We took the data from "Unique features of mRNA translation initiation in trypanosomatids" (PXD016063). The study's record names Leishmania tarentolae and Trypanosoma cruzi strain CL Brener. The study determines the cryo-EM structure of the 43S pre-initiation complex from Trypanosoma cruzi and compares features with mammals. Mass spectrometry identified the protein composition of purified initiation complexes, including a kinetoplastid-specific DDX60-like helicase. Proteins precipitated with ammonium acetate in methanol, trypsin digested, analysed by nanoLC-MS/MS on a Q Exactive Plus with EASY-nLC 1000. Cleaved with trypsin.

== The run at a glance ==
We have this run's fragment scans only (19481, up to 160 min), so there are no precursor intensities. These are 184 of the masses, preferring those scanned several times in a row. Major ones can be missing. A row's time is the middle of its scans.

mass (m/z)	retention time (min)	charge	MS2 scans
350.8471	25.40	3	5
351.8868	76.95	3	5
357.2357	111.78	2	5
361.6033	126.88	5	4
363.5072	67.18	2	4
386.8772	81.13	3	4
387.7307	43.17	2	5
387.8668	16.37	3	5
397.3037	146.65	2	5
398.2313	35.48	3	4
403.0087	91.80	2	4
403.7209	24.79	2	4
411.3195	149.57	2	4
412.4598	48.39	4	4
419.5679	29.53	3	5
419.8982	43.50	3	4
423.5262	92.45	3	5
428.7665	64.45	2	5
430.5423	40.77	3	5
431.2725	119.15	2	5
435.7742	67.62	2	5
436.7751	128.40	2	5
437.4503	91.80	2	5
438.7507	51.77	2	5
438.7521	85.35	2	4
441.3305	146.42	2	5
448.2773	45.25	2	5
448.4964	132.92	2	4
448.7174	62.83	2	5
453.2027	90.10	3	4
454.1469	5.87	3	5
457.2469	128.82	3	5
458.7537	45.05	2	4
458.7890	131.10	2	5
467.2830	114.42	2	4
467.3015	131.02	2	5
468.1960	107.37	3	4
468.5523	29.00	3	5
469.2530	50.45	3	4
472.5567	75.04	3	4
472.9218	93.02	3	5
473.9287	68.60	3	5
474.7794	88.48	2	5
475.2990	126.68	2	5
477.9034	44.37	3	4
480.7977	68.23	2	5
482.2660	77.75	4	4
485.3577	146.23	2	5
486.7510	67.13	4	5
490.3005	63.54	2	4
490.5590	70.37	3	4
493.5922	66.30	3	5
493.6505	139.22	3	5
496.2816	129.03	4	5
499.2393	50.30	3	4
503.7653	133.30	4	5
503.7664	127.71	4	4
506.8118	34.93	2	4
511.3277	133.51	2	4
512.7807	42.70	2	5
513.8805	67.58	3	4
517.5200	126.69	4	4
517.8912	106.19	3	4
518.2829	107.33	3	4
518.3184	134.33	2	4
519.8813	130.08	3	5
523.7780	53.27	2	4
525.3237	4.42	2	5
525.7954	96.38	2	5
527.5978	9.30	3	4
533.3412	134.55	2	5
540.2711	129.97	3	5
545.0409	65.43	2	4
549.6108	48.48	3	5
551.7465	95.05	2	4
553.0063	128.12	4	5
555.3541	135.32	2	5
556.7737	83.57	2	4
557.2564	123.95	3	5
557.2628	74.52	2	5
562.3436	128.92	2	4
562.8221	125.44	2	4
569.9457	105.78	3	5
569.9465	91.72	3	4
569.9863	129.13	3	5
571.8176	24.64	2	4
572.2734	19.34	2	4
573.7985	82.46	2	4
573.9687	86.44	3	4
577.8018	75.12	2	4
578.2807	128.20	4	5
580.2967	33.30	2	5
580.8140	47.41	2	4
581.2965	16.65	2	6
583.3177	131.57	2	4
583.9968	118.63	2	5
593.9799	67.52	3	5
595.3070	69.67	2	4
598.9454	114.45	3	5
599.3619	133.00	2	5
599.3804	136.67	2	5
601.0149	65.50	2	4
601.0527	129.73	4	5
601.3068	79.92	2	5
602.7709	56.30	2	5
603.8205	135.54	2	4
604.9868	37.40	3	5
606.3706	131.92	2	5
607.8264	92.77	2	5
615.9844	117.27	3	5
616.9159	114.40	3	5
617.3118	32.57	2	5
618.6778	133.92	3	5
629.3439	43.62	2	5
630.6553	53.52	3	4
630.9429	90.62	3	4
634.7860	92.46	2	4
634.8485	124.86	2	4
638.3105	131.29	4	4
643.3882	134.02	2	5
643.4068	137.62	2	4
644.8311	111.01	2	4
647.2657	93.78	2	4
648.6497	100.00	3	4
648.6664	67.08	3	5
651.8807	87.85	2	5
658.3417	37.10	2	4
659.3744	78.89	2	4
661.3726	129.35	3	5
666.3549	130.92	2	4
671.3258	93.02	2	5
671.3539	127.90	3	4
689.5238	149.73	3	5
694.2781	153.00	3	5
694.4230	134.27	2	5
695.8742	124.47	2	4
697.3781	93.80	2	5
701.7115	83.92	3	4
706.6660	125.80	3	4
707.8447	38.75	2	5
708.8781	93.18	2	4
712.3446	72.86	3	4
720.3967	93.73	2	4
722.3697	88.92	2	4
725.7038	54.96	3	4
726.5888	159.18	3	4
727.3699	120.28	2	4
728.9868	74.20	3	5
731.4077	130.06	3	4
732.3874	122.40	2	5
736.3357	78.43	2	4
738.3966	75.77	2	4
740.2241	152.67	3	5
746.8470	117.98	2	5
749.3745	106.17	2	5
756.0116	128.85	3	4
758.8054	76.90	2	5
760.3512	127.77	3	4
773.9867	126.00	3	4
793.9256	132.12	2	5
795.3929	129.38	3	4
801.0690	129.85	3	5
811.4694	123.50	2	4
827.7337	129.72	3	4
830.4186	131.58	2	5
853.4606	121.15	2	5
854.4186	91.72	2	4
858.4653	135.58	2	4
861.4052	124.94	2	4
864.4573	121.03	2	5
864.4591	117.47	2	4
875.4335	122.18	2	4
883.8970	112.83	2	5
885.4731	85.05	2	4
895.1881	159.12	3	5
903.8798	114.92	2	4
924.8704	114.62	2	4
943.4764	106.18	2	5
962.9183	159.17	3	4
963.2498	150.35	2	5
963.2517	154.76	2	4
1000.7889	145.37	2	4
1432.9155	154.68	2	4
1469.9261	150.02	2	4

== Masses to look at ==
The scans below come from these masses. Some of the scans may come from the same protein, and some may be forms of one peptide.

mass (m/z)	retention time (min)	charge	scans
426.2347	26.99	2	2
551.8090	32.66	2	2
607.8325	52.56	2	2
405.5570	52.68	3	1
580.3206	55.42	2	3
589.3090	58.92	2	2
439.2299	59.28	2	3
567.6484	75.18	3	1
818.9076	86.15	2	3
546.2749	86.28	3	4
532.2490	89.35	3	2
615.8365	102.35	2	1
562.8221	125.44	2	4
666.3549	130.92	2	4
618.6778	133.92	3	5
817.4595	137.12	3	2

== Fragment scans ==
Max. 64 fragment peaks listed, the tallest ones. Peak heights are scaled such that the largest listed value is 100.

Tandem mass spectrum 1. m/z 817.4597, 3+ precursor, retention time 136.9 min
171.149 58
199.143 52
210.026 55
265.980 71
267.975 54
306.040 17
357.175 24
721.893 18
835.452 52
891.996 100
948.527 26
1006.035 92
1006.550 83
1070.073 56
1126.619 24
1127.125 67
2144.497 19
First choice: VVIQDIILDDNLVREEVIAQR
Confidence: highly likely, 90%
Source protein: Eukaryotic translation initiation factor 3 subunit b (ECC02_001500, A0A7J6YFE0, Trypanosoma cruzi)
Peak assignments: a2 at 171.149; b2 at 199.143; internal-IQD at 357.175; y14²⁺ at 835.452; y15²⁺ at 891.996; y16²⁺ at 948.527; y17²⁺ at 1006.035; y18²⁺ at 1070.073; y19²⁺ at 1126.619

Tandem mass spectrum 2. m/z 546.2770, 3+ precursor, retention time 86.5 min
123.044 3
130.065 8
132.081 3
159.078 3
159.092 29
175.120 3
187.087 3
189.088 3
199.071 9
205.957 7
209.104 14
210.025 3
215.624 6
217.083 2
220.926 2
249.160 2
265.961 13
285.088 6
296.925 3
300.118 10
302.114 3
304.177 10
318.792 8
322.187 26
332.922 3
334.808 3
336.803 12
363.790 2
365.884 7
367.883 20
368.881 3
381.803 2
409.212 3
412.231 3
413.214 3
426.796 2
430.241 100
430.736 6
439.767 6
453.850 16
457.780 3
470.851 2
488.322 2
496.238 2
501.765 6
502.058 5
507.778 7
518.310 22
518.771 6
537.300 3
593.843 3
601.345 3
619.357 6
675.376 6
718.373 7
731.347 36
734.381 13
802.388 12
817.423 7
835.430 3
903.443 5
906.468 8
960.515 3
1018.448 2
First choice: HAIPVTDTAWDPTGR
Confidence: about even, 50%
Alternatives: HALPVTDTAWDPTGR, about even, 50%
Source protein: Eukaryotic translation initiation factor 3 subunit b (ECC02_001500, A0A7J6YFE0, Trypanosoma cruzi)
Peak assignments for the first candidate: internal-TG at 159.078; imm(W) at 159.092; y1 at 175.120; internal-TD-CO at 189.088; internal-TD-H2O at 199.071; b2 at 209.104; y4²⁺ at 215.624; internal-TD at 217.083; internal-WD at 302.114; b3-H2O at 304.177; b3 at 322.187; b8-H2O²⁺ at 409.212; y4-H2O at 412.231; y4-NH3 at 413.214; y4 at 430.241; b5 at 518.310; b6-H2O at 601.345; b6 at 619.357; y6 at 731.347; b7 at 734.381; y7 at 802.388; b8-H2O at 817.423; b8 at 835.430; b9 at 906.468

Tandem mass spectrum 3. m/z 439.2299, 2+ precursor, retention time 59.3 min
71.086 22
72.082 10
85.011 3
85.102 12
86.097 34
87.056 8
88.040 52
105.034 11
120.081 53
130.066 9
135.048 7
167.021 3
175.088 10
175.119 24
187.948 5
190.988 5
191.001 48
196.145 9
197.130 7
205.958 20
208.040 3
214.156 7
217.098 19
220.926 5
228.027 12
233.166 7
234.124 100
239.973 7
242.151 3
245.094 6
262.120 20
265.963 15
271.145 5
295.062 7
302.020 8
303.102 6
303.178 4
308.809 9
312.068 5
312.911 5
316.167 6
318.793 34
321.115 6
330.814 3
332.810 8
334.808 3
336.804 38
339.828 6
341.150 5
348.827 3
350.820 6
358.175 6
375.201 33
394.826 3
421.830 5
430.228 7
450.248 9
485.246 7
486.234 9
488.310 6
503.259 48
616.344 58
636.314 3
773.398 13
First choice: NFLQAER
Confidence: highly likely, 90%
Source protein: Eukaryotic translation initiation factor 3 subunit b (ECC02_001500, A0A7J6YFE0, Trypanosoma cruzi)
Peak assignments: imm(L/I) at 86.097; a1 at 87.056; imm(F) at 120.081; y1 at 175.119; internal-LQ-CO at 214.156; a2 at 234.124; internal-LQ at 242.151; b2-NH3 at 245.094; b2 at 262.120; b3-NH3 at 358.175; b3 at 375.201; prec-H2O²⁺ at 430.228; b4-H2O at 485.246; b4-NH3 at 486.234; b4 at 503.259; y5 at 616.344

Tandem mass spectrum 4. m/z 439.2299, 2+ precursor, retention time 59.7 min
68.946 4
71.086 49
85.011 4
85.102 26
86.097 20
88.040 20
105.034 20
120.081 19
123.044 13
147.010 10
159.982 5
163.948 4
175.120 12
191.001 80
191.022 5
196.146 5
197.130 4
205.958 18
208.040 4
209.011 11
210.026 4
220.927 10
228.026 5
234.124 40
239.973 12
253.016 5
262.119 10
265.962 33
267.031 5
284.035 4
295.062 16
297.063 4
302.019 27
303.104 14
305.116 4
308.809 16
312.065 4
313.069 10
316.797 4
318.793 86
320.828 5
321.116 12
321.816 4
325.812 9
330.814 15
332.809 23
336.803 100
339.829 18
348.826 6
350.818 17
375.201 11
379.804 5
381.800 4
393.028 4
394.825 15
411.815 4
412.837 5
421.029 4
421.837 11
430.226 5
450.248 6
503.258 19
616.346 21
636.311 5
Same precursor as scan 3 and at about the same time. Recurring here: scan 3's b2, b3, b4, y1 and y5.
First choice: NFLQAER
Confidence: highly likely, 90%
Source protein: Eukaryotic translation initiation factor 3 subunit b (ECC02_001500, A0A7J6YFE0, Trypanosoma cruzi)
Peak assignments: imm(L/I) at 86.097; imm(F) at 120.081; y1 at 175.120; a2 at 234.124; b2 at 262.119; b3 at 375.201; prec-H2O²⁺ at 430.226; b4 at 503.258; y5 at 616.346

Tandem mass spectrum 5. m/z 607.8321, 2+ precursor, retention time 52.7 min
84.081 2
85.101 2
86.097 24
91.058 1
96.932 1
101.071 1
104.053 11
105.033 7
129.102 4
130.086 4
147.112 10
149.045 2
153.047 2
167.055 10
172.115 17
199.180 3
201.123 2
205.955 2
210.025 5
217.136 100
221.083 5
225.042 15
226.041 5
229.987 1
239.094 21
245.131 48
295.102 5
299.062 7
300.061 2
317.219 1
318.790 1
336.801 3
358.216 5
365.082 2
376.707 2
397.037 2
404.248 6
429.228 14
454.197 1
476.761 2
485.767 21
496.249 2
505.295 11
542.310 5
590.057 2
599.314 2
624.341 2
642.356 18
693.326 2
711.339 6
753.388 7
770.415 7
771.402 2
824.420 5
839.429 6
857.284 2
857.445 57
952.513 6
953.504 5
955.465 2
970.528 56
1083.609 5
First choice: MIISQHTSGLK
Confidence: almost certain, 99%
Source protein: Eukaryotic translation initiation factor 3 subunit b (ECC02_001500, A0A7J6YFE0, Trypanosoma cruzi)
Peak assignments: imm(K-NH3) at 84.081; imm(L/I) at 86.097; imm(Q) at 101.071; imm(M) at 104.053; y1-H2O at 129.102; y1-NH3 at 130.086; y1 at 147.112; internal-IS at 201.123; a2 at 217.136; b2 at 245.131; y3 at 317.219; b3 at 358.216; y7-H2O²⁺ at 376.707; y4 at 404.248; y8²⁺ at 429.228; y9-H2O²⁺ at 476.761; y9²⁺ at 485.767; y5 at 505.295; y10²⁺ at 542.310; prec-NH3²⁺ at 599.314; y6-H2O at 624.341; y6 at 642.356; y7-NH3 at 753.388; y7 at 770.415; y8-H2O at 839.429; y8 at 857.445; y9-H2O at 952.513; y9-NH3 at 953.504; b9 at 955.465; y9 at 970.528; y10 at 1083.609

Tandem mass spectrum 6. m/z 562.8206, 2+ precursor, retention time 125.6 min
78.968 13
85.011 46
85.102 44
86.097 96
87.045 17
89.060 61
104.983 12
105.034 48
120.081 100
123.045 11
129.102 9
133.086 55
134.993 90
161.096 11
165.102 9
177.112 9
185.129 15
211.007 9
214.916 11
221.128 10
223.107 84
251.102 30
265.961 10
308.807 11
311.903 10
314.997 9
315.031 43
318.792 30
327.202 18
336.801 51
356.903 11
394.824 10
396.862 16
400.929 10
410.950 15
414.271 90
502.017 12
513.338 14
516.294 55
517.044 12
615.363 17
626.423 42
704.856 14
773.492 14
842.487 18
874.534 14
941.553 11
First choice: SYTFLVPGLK
Confidence: almost certain, 99%
Source protein: Eukaryotic translation initiation factor 3 subunit b (ECC02_001500, A0A7J6YFE0, Trypanosoma cruzi)
Peak assignments: imm(L/I) at 86.097; imm(F) at 120.081; y1-H2O at 129.102; a2 at 223.107; b2 at 251.102; y4 at 414.271; y5 at 513.338; y6 at 626.423; y7 at 773.492; y8 at 874.534

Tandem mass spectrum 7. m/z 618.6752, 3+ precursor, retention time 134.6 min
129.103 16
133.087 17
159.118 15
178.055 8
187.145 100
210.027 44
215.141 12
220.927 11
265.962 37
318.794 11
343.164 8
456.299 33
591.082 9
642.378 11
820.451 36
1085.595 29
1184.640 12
First choice: TLGGLDLVDAEKWPIAR
Confidence: highly likely, 90%
Source protein: Eukaryotic translation initiation factor 3 subunit b (ECC02_001500, A0A7J6YFE0, Trypanosoma cruzi)
Peak assignments: a2 at 187.145; b2 at 215.141; internal-GGLD at 343.164; y4 at 456.299; y5 at 642.378; y15²⁺ at 820.451; y9 at 1085.595; y10 at 1184.640

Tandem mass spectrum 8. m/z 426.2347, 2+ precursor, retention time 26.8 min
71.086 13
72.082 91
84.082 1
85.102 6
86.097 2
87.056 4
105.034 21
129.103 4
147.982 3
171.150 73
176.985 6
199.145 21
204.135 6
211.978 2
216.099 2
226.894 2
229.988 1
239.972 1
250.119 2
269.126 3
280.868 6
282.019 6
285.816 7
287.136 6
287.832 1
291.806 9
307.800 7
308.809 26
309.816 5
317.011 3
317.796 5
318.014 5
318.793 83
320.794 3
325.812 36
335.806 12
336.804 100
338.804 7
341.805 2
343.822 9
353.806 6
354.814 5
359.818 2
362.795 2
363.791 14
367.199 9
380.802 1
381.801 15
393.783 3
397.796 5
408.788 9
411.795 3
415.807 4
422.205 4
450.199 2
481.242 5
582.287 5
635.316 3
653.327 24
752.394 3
First choice: VVATNYGK
Confidence: almost certain, 99%
Source protein: Eukaryotic translation initiation factor 3 subunit b (ECC02_001500, A0A7J6YFE0, Trypanosoma cruzi)
Peak assignments: imm(V) at 72.082; imm(K-NH3) at 84.082; imm(N) at 87.056; y1-H2O at 129.103; a2 at 171.150; b2 at 199.145; y2 at 204.135; internal-ATN-H2O at 269.126; internal-ATN at 287.136; y3 at 367.199; internal-ATNY at 450.199; y4 at 481.242; y5 at 582.287; y6-H2O at 635.316; y6 at 653.327; y7 at 752.394

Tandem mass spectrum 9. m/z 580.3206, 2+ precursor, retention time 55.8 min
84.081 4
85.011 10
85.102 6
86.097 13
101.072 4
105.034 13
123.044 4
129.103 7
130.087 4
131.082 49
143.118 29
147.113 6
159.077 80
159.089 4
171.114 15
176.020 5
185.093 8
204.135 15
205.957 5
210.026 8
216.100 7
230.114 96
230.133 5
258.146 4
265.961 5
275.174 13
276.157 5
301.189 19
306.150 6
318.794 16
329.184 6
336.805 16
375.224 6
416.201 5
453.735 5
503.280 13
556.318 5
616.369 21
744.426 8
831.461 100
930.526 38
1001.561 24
First choice: SAAVSQLQVEK
Confidence: almost certain, 99%
Source protein: Eukaryotic translation initiation factor 3 subunit b (ECC02_001500, A0A7J6YFE0, Trypanosoma cruzi)
Peak assignments: imm(K-NH3) at 84.081; imm(L/I) at 86.097; imm(Q) at 101.072; y1-H2O at 129.103; y1-NH3 at 130.087; a2 at 131.082; internal-AV-CO at 143.118; y1 at 147.113; b2 at 159.077; internal-AV at 171.114; internal-SQ at 216.100; b3 at 230.114; y2-H2O at 258.146; y2 at 276.157; a4 at 301.189; b4 at 329.184; y3 at 375.224; y4 at 503.280; y5 at 616.369; y6 at 744.426; y7 at 831.461; y8 at 930.526; y9 at 1001.561

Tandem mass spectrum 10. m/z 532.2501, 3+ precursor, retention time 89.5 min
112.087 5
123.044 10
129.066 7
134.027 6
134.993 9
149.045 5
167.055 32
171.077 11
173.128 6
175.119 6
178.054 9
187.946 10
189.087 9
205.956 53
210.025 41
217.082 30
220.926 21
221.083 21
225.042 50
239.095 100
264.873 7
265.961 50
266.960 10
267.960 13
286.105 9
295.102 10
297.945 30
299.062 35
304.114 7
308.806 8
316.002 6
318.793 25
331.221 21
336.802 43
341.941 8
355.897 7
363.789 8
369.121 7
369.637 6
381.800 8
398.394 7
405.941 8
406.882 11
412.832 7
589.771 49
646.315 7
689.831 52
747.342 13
First choice: TDSLGQWTEMDRR
Confidence: almost certain, 98%
Source protein: Eukaryotic translation initiation factor 3 subunit b (ECC02_001500, A0A7J6YFE0, Trypanosoma cruzi)
Peak assignments: imm(R-NH3) at 112.087; y1 at 175.119; a2 at 189.087; b2 at 217.082; b3-H2O at 286.105; b3 at 304.114; y2 at 331.221; y9²⁺ at 589.771; y10²⁺ at 646.315; y11²⁺ at 689.831; y12²⁺ at 747.342

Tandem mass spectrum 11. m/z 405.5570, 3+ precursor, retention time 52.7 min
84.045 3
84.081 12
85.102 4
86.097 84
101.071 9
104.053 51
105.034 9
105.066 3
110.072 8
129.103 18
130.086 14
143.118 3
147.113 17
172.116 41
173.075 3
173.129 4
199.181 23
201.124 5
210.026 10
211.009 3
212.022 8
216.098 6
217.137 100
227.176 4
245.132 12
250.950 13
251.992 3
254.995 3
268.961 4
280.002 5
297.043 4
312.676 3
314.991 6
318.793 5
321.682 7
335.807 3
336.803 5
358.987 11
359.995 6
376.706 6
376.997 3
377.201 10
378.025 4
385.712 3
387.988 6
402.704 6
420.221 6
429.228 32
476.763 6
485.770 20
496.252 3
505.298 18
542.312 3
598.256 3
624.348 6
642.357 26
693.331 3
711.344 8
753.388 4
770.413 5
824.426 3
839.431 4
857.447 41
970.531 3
The same neutral mass as scan 5, at another charge and at about the same time. Recurring here: scan 5's y5, y6, y7, y8, y8²⁺, y9, y9²⁺ and y10²⁺.
First choice: MIISQHTSGLK
Confidence: almost certain, 99%
Source protein: Eukaryotic translation initiation factor 3 subunit b (ECC02_001500, A0A7J6YFE0, Trypanosoma cruzi)
Peak assignments: imm(Q-NH3) at 84.045; imm(K-NH3) at 84.081; imm(L/I) at 86.097; imm(Q) at 101.071; imm(M) at 104.053; imm(H) at 110.072; y1-H2O at 129.103; y1-NH3 at 130.086; y1 at 147.113; internal-IS-CO at 173.129; internal-II-CO at 199.181; internal-IS at 201.124; internal-SQ at 216.098; a2 at 217.137; internal-II at 227.176; b2 at 245.132; y6-H2O²⁺ at 312.676; y6²⁺ at 321.682; y7-H2O²⁺ at 376.706; y7-NH3²⁺ at 377.201; y7²⁺ at 385.712; y8-H2O²⁺ at 420.221; y8²⁺ at 429.228; y9-H2O²⁺ at 476.763; y9²⁺ at 485.770; y5 at 505.298; y10²⁺ at 542.312; y6-H2O at 624.348; y6 at 642.357; y7-NH3 at 753.388; y7 at 770.413; y8-H2O at 839.431; y8 at 857.447; y9 at 970.531

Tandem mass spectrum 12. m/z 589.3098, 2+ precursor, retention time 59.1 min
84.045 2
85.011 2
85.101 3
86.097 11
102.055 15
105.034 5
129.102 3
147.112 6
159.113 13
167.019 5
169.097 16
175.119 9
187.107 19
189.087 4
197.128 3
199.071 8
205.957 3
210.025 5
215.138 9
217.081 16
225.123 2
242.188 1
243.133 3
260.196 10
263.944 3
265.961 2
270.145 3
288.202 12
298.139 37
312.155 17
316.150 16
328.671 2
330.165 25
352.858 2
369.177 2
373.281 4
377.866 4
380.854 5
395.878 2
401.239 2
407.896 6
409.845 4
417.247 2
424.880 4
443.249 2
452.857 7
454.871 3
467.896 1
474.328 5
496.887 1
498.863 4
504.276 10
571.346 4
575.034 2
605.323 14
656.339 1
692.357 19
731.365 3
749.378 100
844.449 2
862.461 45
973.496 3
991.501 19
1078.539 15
First choice: VSELGSTSEIR
Confidence: almost certain, 99%
Source protein: Eukaryotic translation initiation factor 3 subunit b (ECC02_001500, A0A7J6YFE0, Trypanosoma cruzi)
Peak assignments: imm(E-H2O) at 84.045; imm(L/I) at 86.097; imm(E) at 102.055; a2 at 159.113; b2-H2O at 169.097; y1 at 175.119; b2 at 187.107; internal-ST at 189.087; internal-SE-H2O at 199.071; internal-EL-CO at 215.138; internal-SE at 217.081; internal-EL-H2O at 225.123; internal-EL at 243.133; y2 at 288.202; b3-H2O at 298.139; internal-SEL-H2O at 312.155; b3 at 316.150; internal-SEL at 330.165; y3 at 417.247; y4 at 504.276; y5 at 605.323; y6 at 692.357; y7-H2O at 731.365; y7 at 749.378; y8-H2O at 844.449; y8 at 862.461; y9-H2O at 973.496; y9 at 991.501; y10 at 1078.539

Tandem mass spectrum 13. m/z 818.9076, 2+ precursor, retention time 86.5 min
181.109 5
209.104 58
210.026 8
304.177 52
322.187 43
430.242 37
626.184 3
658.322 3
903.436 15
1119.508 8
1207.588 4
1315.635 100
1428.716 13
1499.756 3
First choice: HAIPVTDTAWDPTGR
Confidence: about even, 45%
Alternatives: HALPVTDTAWDPTGR, about even, 45%
Source protein: Eukaryotic translation initiation factor 3 subunit b (ECC02_001500, A0A7J6YFE0, Trypanosoma cruzi)
Peak assignments for the first candidate: a2 at 181.109; b2 at 209.104; b3-H2O at 304.177; b3 at 322.187; y4 at 430.242; y12²⁺ at 658.322; y8 at 903.436; y10 at 1119.508; b11 at 1207.588; y12 at 1315.635; y13 at 1428.716; y14 at 1499.756

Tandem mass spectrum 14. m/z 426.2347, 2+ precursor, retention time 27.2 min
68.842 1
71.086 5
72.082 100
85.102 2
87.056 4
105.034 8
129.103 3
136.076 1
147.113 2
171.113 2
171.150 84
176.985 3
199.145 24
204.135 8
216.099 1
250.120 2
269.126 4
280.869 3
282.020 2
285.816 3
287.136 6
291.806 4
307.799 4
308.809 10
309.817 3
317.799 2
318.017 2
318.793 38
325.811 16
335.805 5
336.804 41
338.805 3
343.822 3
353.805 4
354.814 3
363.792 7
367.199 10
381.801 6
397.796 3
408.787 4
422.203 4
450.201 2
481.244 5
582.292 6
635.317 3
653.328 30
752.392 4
The same precursor as scan 8 and at about the same time. Recurring here: that scan's b2, y2, y3, y4, y5, y6 and y7.
First choice: VVATNYGK
Confidence: almost certain, 99%
Source protein: Eukaryotic translation initiation factor 3 subunit b (ECC02_001500, A0A7J6YFE0, Trypanosoma cruzi)
Peak assignments: imm(V) at 72.082; imm(N) at 87.056; y1-H2O at 129.103; imm(Y) at 136.076; y1 at 147.113; internal-VA at 171.113; a2 at 171.150; b2 at 199.145; y2 at 204.135; internal-TN at 216.099; internal-ATN-H2O at 269.126; internal-ATN at 287.136; y3 at 367.199; internal-ATNY at 450.201; y4 at 481.244; y5 at 582.292; y6-H2O at 635.317; y6 at 653.328; y7 at 752.392

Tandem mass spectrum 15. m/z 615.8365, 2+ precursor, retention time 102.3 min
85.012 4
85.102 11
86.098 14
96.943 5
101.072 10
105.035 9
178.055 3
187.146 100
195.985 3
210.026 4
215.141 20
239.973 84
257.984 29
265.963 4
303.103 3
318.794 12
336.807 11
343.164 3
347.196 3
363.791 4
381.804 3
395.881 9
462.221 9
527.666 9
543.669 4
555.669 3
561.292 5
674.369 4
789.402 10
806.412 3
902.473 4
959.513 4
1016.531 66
First choice: TLGGLDLVDAEK
Confidence: highly likely, 90%
Source protein: Eukaryotic translation initiation factor 3 subunit b (ECC02_001500, A0A7J6YFE0, Trypanosoma cruzi)
Peak assignments: imm(L/I) at 86.098; a2 at 187.146; b2 at 215.141; internal-GGLD at 343.164; y3 at 347.196; y4 at 462.221; y5 at 561.292; y6 at 674.369; y7 at 789.402; y8 at 902.473; y9 at 959.513; y10 at 1016.531

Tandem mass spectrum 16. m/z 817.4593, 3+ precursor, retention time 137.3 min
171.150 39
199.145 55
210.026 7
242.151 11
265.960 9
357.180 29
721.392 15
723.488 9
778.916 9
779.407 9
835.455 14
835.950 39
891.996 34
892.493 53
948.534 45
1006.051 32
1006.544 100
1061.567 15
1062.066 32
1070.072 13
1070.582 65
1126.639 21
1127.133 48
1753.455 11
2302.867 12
The same precursor as scan 1 and at about the same time. Recurring here: that scan's b2, y14²⁺, y15²⁺, y16²⁺, y17²⁺ and y18²⁺.
First choice: VVIQDIILDDNLVREEVIAQR
Confidence: highly likely, 90%
Source protein: Eukaryotic translation initiation factor 3 subunit b (ECC02_001500, A0A7J6YFE0, Trypanosoma cruzi)
Peak assignments: a2 at 171.150; b2 at 199.145; internal-IQD at 357.180; y12²⁺ at 721.392; y13²⁺ at 778.916; y14²⁺ at 835.455; y15²⁺ at 891.996; y15²⁺ M+1 at 892.493; y16²⁺ at 948.534; y17²⁺ at 1006.051; y18-NH3²⁺ at 1061.567; y18-NH3²⁺ M+1 at 1062.066; y18²⁺ at 1070.072

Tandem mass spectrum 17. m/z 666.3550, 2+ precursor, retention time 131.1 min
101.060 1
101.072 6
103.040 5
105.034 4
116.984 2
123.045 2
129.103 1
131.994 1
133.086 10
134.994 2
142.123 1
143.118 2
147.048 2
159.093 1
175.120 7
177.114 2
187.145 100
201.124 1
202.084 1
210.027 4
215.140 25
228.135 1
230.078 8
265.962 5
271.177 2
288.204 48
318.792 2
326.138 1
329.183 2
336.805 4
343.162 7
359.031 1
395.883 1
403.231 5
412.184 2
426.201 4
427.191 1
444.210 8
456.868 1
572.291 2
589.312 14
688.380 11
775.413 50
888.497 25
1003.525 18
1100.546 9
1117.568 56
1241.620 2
First choice: TLNDLSVWDIR
Confidence: almost certain, 99%
Source protein: Eukaryotic translation initiation factor 3 subunit b (ECC02_001500, A0A7J6YFE0, Trypanosoma cruzi)
Peak assignments: imm(W) at 159.093; y1 at 175.120; a2 at 187.145; internal-LS at 201.124; internal-ND-CO at 202.084; b2 at 215.140; internal-LN at 228.135; internal-ND at 230.078; y2-NH3 at 271.177; y2 at 288.204; b3 at 329.183; internal-LND at 343.162; y3 at 403.231; b4-H2O at 426.201; b4 at 444.210; y4-NH3 at 572.291; y4 at 589.312; y5 at 688.380; y6 at 775.413; y7 at 888.497; y8 at 1003.525; y9-NH3 at 1100.546; y9 at 1117.568

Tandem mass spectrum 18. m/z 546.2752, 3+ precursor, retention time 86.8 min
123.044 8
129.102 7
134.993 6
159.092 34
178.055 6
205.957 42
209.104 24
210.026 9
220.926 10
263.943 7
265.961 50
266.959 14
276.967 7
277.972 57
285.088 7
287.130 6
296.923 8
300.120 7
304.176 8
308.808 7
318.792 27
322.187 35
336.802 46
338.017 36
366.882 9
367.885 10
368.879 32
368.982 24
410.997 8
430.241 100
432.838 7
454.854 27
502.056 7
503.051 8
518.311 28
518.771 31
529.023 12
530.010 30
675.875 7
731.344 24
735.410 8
First choice: HAIPVTDTAWDPTGR
Confidence: about even, 45%
Alternatives: HALPVTDTAWDPTGR, about even, 45%
Source protein: Eukaryotic translation initiation factor 3 subunit b (ECC02_001500, A0A7J6YFE0, Trypanosoma cruzi)
Peak assignments for the first candidate: imm(W) at 159.092; b2 at 209.104; b3-H2O at 304.176; b3 at 322.187; y4 at 430.241; b5 at 518.311; y6 at 731.344

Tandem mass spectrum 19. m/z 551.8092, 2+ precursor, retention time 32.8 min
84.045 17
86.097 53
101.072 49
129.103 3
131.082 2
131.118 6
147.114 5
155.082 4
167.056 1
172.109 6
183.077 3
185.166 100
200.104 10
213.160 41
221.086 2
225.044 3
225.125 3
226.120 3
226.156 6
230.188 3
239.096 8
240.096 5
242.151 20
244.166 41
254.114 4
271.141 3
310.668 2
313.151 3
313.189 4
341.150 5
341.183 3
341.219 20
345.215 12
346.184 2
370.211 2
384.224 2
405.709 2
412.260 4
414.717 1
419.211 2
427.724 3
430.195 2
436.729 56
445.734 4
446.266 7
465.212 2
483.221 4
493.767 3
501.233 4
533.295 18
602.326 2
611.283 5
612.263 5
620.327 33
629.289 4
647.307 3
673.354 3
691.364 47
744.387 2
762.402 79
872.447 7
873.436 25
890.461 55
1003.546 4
First choice: VLQAASSTTPK
Confidence: almost certain, 99%
Source protein: Eukaryotic translation initiation factor 3 subunit b (ECC02_001500, A0A7J6YFE0, Trypanosoma cruzi)
Peak assignments: imm(Q-NH3) at 84.045; imm(L/I) at 86.097; imm(Q) at 101.072; y1-H2O at 129.103; y1 at 147.114; internal-QA-CO at 172.109; a2 at 185.166; internal-QA at 200.104; b2 at 213.160; y2-H2O at 226.156; internal-LQ at 242.151; y2 at 244.166; internal-QAA at 271.141; y6²⁺ at 310.668; internal-LQA at 313.189; b3 at 341.219; y3 at 345.215; y7²⁺ at 346.184; internal-LQAA at 384.224; b4 at 412.260; y9-H2O²⁺ at 436.729; y9²⁺ at 445.734; y4 at 446.266; y10-NH3²⁺ at 493.767; y5 at 533.295; y6 at 620.327; y7-H2O at 673.354; y7 at 691.364; y8-H2O at 744.387; y8 at 762.402; y9-H2O at 872.447; y9-NH3 at 873.436; y9 at 890.461; y10 at 1003.546

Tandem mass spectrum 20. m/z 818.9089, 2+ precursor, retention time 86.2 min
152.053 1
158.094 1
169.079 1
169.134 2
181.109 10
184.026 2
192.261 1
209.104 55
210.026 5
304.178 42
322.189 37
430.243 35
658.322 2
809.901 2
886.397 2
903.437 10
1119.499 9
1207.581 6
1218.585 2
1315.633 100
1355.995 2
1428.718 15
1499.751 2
First choice: HAIPVTDTAWDPTGR
Confidence: about even, 50%
Alternatives: HALPVTDTAWDPTGR, about even, 50%
Source protein: Eukaryotic translation initiation factor 3 subunit b (ECC02_001500, A0A7J6YFE0, Trypanosoma cruzi)
Peak assignments for the first candidate: y1-NH3 at 158.094; a2 at 181.109; b2 at 209.104; b3-H2O at 304.178; b3 at 322.189; y4 at 430.243; y12²⁺ at 658.322; prec-H2O²⁺ at 809.901; y8 at 903.437; b11 at 1207.581; y11 at 1218.585; y12 at 1315.633; y13 at 1428.718; y14 at 1499.751

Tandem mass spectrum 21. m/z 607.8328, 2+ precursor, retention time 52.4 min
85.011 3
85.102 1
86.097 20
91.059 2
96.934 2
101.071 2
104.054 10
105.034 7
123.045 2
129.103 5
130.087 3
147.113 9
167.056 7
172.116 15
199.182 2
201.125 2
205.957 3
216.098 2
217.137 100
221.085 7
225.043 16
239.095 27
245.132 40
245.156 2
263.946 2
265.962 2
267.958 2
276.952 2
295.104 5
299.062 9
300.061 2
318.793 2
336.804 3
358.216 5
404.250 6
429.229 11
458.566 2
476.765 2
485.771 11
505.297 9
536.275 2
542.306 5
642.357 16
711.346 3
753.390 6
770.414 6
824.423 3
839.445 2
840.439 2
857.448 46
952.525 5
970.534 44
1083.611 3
The same precursor as scan 5 and at about the same time. Recurring here: scan 5's y6, y7, y8, y8²⁺, y9, y9²⁺, y10 and y10²⁺.
First choice: MIISQHTSGLK
Confidence: almost certain, 99%
Source protein: Eukaryotic translation initiation factor 3 subunit b (ECC02_001500, A0A7J6YFE0, Trypanosoma cruzi)
Peak assignments: imm(L/I) at 86.097; imm(Q) at 101.071; imm(M) at 104.054; y1-H2O at 129.103; y1-NH3 at 130.087; y1 at 147.113; internal-IS at 201.125; internal-SQ at 216.098; a2 at 217.137; b2 at 245.132; b3 at 358.216; y4 at 404.250; y8²⁺ at 429.229; y9-H2O²⁺ at 476.765; y9²⁺ at 485.771; y5 at 505.297; y10²⁺ at 542.306; y6 at 642.357; y7-NH3 at 753.390; y7 at 770.414; y8-H2O at 839.445; y8 at 857.448; y9-H2O at 952.525; y9 at 970.534; y10 at 1083.611

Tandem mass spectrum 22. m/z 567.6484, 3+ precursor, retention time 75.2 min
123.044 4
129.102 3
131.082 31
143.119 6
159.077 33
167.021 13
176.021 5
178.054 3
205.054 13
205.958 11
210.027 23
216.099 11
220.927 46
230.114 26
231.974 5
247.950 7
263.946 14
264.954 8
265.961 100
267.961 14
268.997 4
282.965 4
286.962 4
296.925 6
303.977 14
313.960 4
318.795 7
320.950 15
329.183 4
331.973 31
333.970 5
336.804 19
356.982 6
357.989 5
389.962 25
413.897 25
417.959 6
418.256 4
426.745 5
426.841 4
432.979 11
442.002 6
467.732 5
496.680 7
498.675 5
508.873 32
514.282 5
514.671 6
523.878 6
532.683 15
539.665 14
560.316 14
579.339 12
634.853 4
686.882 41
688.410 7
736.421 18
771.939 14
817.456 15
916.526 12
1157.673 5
Relative to scan 9, this peptide measures about 541.30 Da heavier. Shared peaks include that scan's b2, b3 and b4. Shifted by that mass: that scan's y1 to 688.410 (y7 here), y2 to 817.456 (y8 here), y3 to 916.526 (y9 here), y5 to 1157.673 (y11 here).
First choice: SAAVSQLQVEKGLSAGR
Confidence: almost certain, 99%
Source protein: Eukaryotic translation initiation factor 3 subunit b (ECC02_001500, A0A7J6YFE0, Trypanosoma cruzi)
Peak assignments: a2 at 131.082; b2 at 159.077; internal-SAG at 216.099; b3 at 230.114; b4 at 329.183; y10-NH3²⁺ at 514.282; y6 at 560.316; y11²⁺ at 579.339; y12-NH3²⁺ at 634.853; y13²⁺ at 686.882; y7 at 688.410; y14²⁺ at 736.421; y15²⁺ at 771.939; y8 at 817.456; y9 at 916.526; y11 at 1157.673

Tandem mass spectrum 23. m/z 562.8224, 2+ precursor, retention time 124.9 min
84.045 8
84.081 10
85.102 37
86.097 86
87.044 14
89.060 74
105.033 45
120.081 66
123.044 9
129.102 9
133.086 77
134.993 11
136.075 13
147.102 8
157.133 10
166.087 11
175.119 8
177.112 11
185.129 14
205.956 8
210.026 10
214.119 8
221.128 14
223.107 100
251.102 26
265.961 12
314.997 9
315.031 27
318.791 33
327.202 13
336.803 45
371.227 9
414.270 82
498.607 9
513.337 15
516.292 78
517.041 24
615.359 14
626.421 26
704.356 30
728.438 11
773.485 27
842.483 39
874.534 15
Same precursor as scan 6. Recurring here: that scan's b2, y4, y5, y6, y7 and y8.
First choice: SYTFLVPGLK
Confidence: almost certain, 99%
Source protein: Eukaryotic translation initiation factor 3 subunit b (ECC02_001500, A0A7J6YFE0, Trypanosoma cruzi)
Peak assignments: imm(K-NH3) at 84.081; imm(L/I) at 86.097; imm(F) at 120.081; y1-H2O at 129.102; imm(Y) at 136.075; a2 at 223.107; b2 at 251.102; y4 at 414.270; y5 at 513.337; y6 at 626.421; y7 at 773.485; y8 at 874.534

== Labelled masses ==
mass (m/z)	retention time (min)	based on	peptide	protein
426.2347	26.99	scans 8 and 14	VVATNYGK	Eukaryotic translation initiation factor 3 subunit b (A0A7J6YFE0)
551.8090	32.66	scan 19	VLQAASSTTPK	Eukaryotic translation initiation factor 3 subunit b (A0A7J6YFE0)
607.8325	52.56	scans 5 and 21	MIISQHTSGLK	Eukaryotic translation initiation factor 3 subunit b (A0A7J6YFE0)
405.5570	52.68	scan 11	MIISQHTSGLK	Eukaryotic translation initiation factor 3 subunit b (A0A7J6YFE0)
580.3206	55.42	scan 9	SAAVSQLQVEK	Eukaryotic translation initiation factor 3 subunit b (A0A7J6YFE0)
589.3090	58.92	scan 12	VSELGSTSEIR	Eukaryotic translation initiation factor 3 subunit b (A0A7J6YFE0)
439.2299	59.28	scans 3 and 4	NFLQAER	Eukaryotic translation initiation factor 3 subunit b (A0A7J6YFE0)
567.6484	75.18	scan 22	SAAVSQLQVEKGLSAGR	Eukaryotic translation initiation factor 3 subunit b (A0A7J6YFE0)
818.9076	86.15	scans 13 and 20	HAIPVTDTAWDPTGR (I or L uncertain)	Eukaryotic translation initiation factor 3 subunit b (A0A7J6YFE0)
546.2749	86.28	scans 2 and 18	HAIPVTDTAWDPTGR (I or L uncertain)	Eukaryotic translation initiation factor 3 subunit b (A0A7J6YFE0)
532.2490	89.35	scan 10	TDSLGQWTEMDRR	Eukaryotic translation initiation factor 3 subunit b (A0A7J6YFE0)
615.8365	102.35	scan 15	TLGGLDLVDAEK	Eukaryotic translation initiation factor 3 subunit b (A0A7J6YFE0)
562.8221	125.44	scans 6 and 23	SYTFLVPGLK	Eukaryotic translation initiation factor 3 subunit b (A0A7J6YFE0)
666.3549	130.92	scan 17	TLNDLSVWDIR	Eukaryotic translation initiation factor 3 subunit b (A0A7J6YFE0)
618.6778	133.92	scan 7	TLGGLDLVDAEKWPIAR	Eukaryotic translation initiation factor 3 subunit b (A0A7J6YFE0)
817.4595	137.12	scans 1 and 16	VVIQDIILDDNLVREEVIAQR	Eukaryotic translation initiation factor 3 subunit b (A0A7J6YFE0)

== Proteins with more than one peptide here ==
- Scans 1, 2, 3, 4, 5, 6, 7, 8, 9, 10, 11, 12, 13, 14, 15, 16, 17, 18, 19, 20, 21, 22 and 23: 14 peptides of Eukaryotic translation initiation factor 3 subunit b (ECC02_001500, A0A7J6YFE0, Trypanosoma cruzi). These scans cover residues 167-179, 207-217, 251-261, 268-284, 317-337, 363-390, 423-439, 459-469, 499-506 and 526-540 of its 696 residues.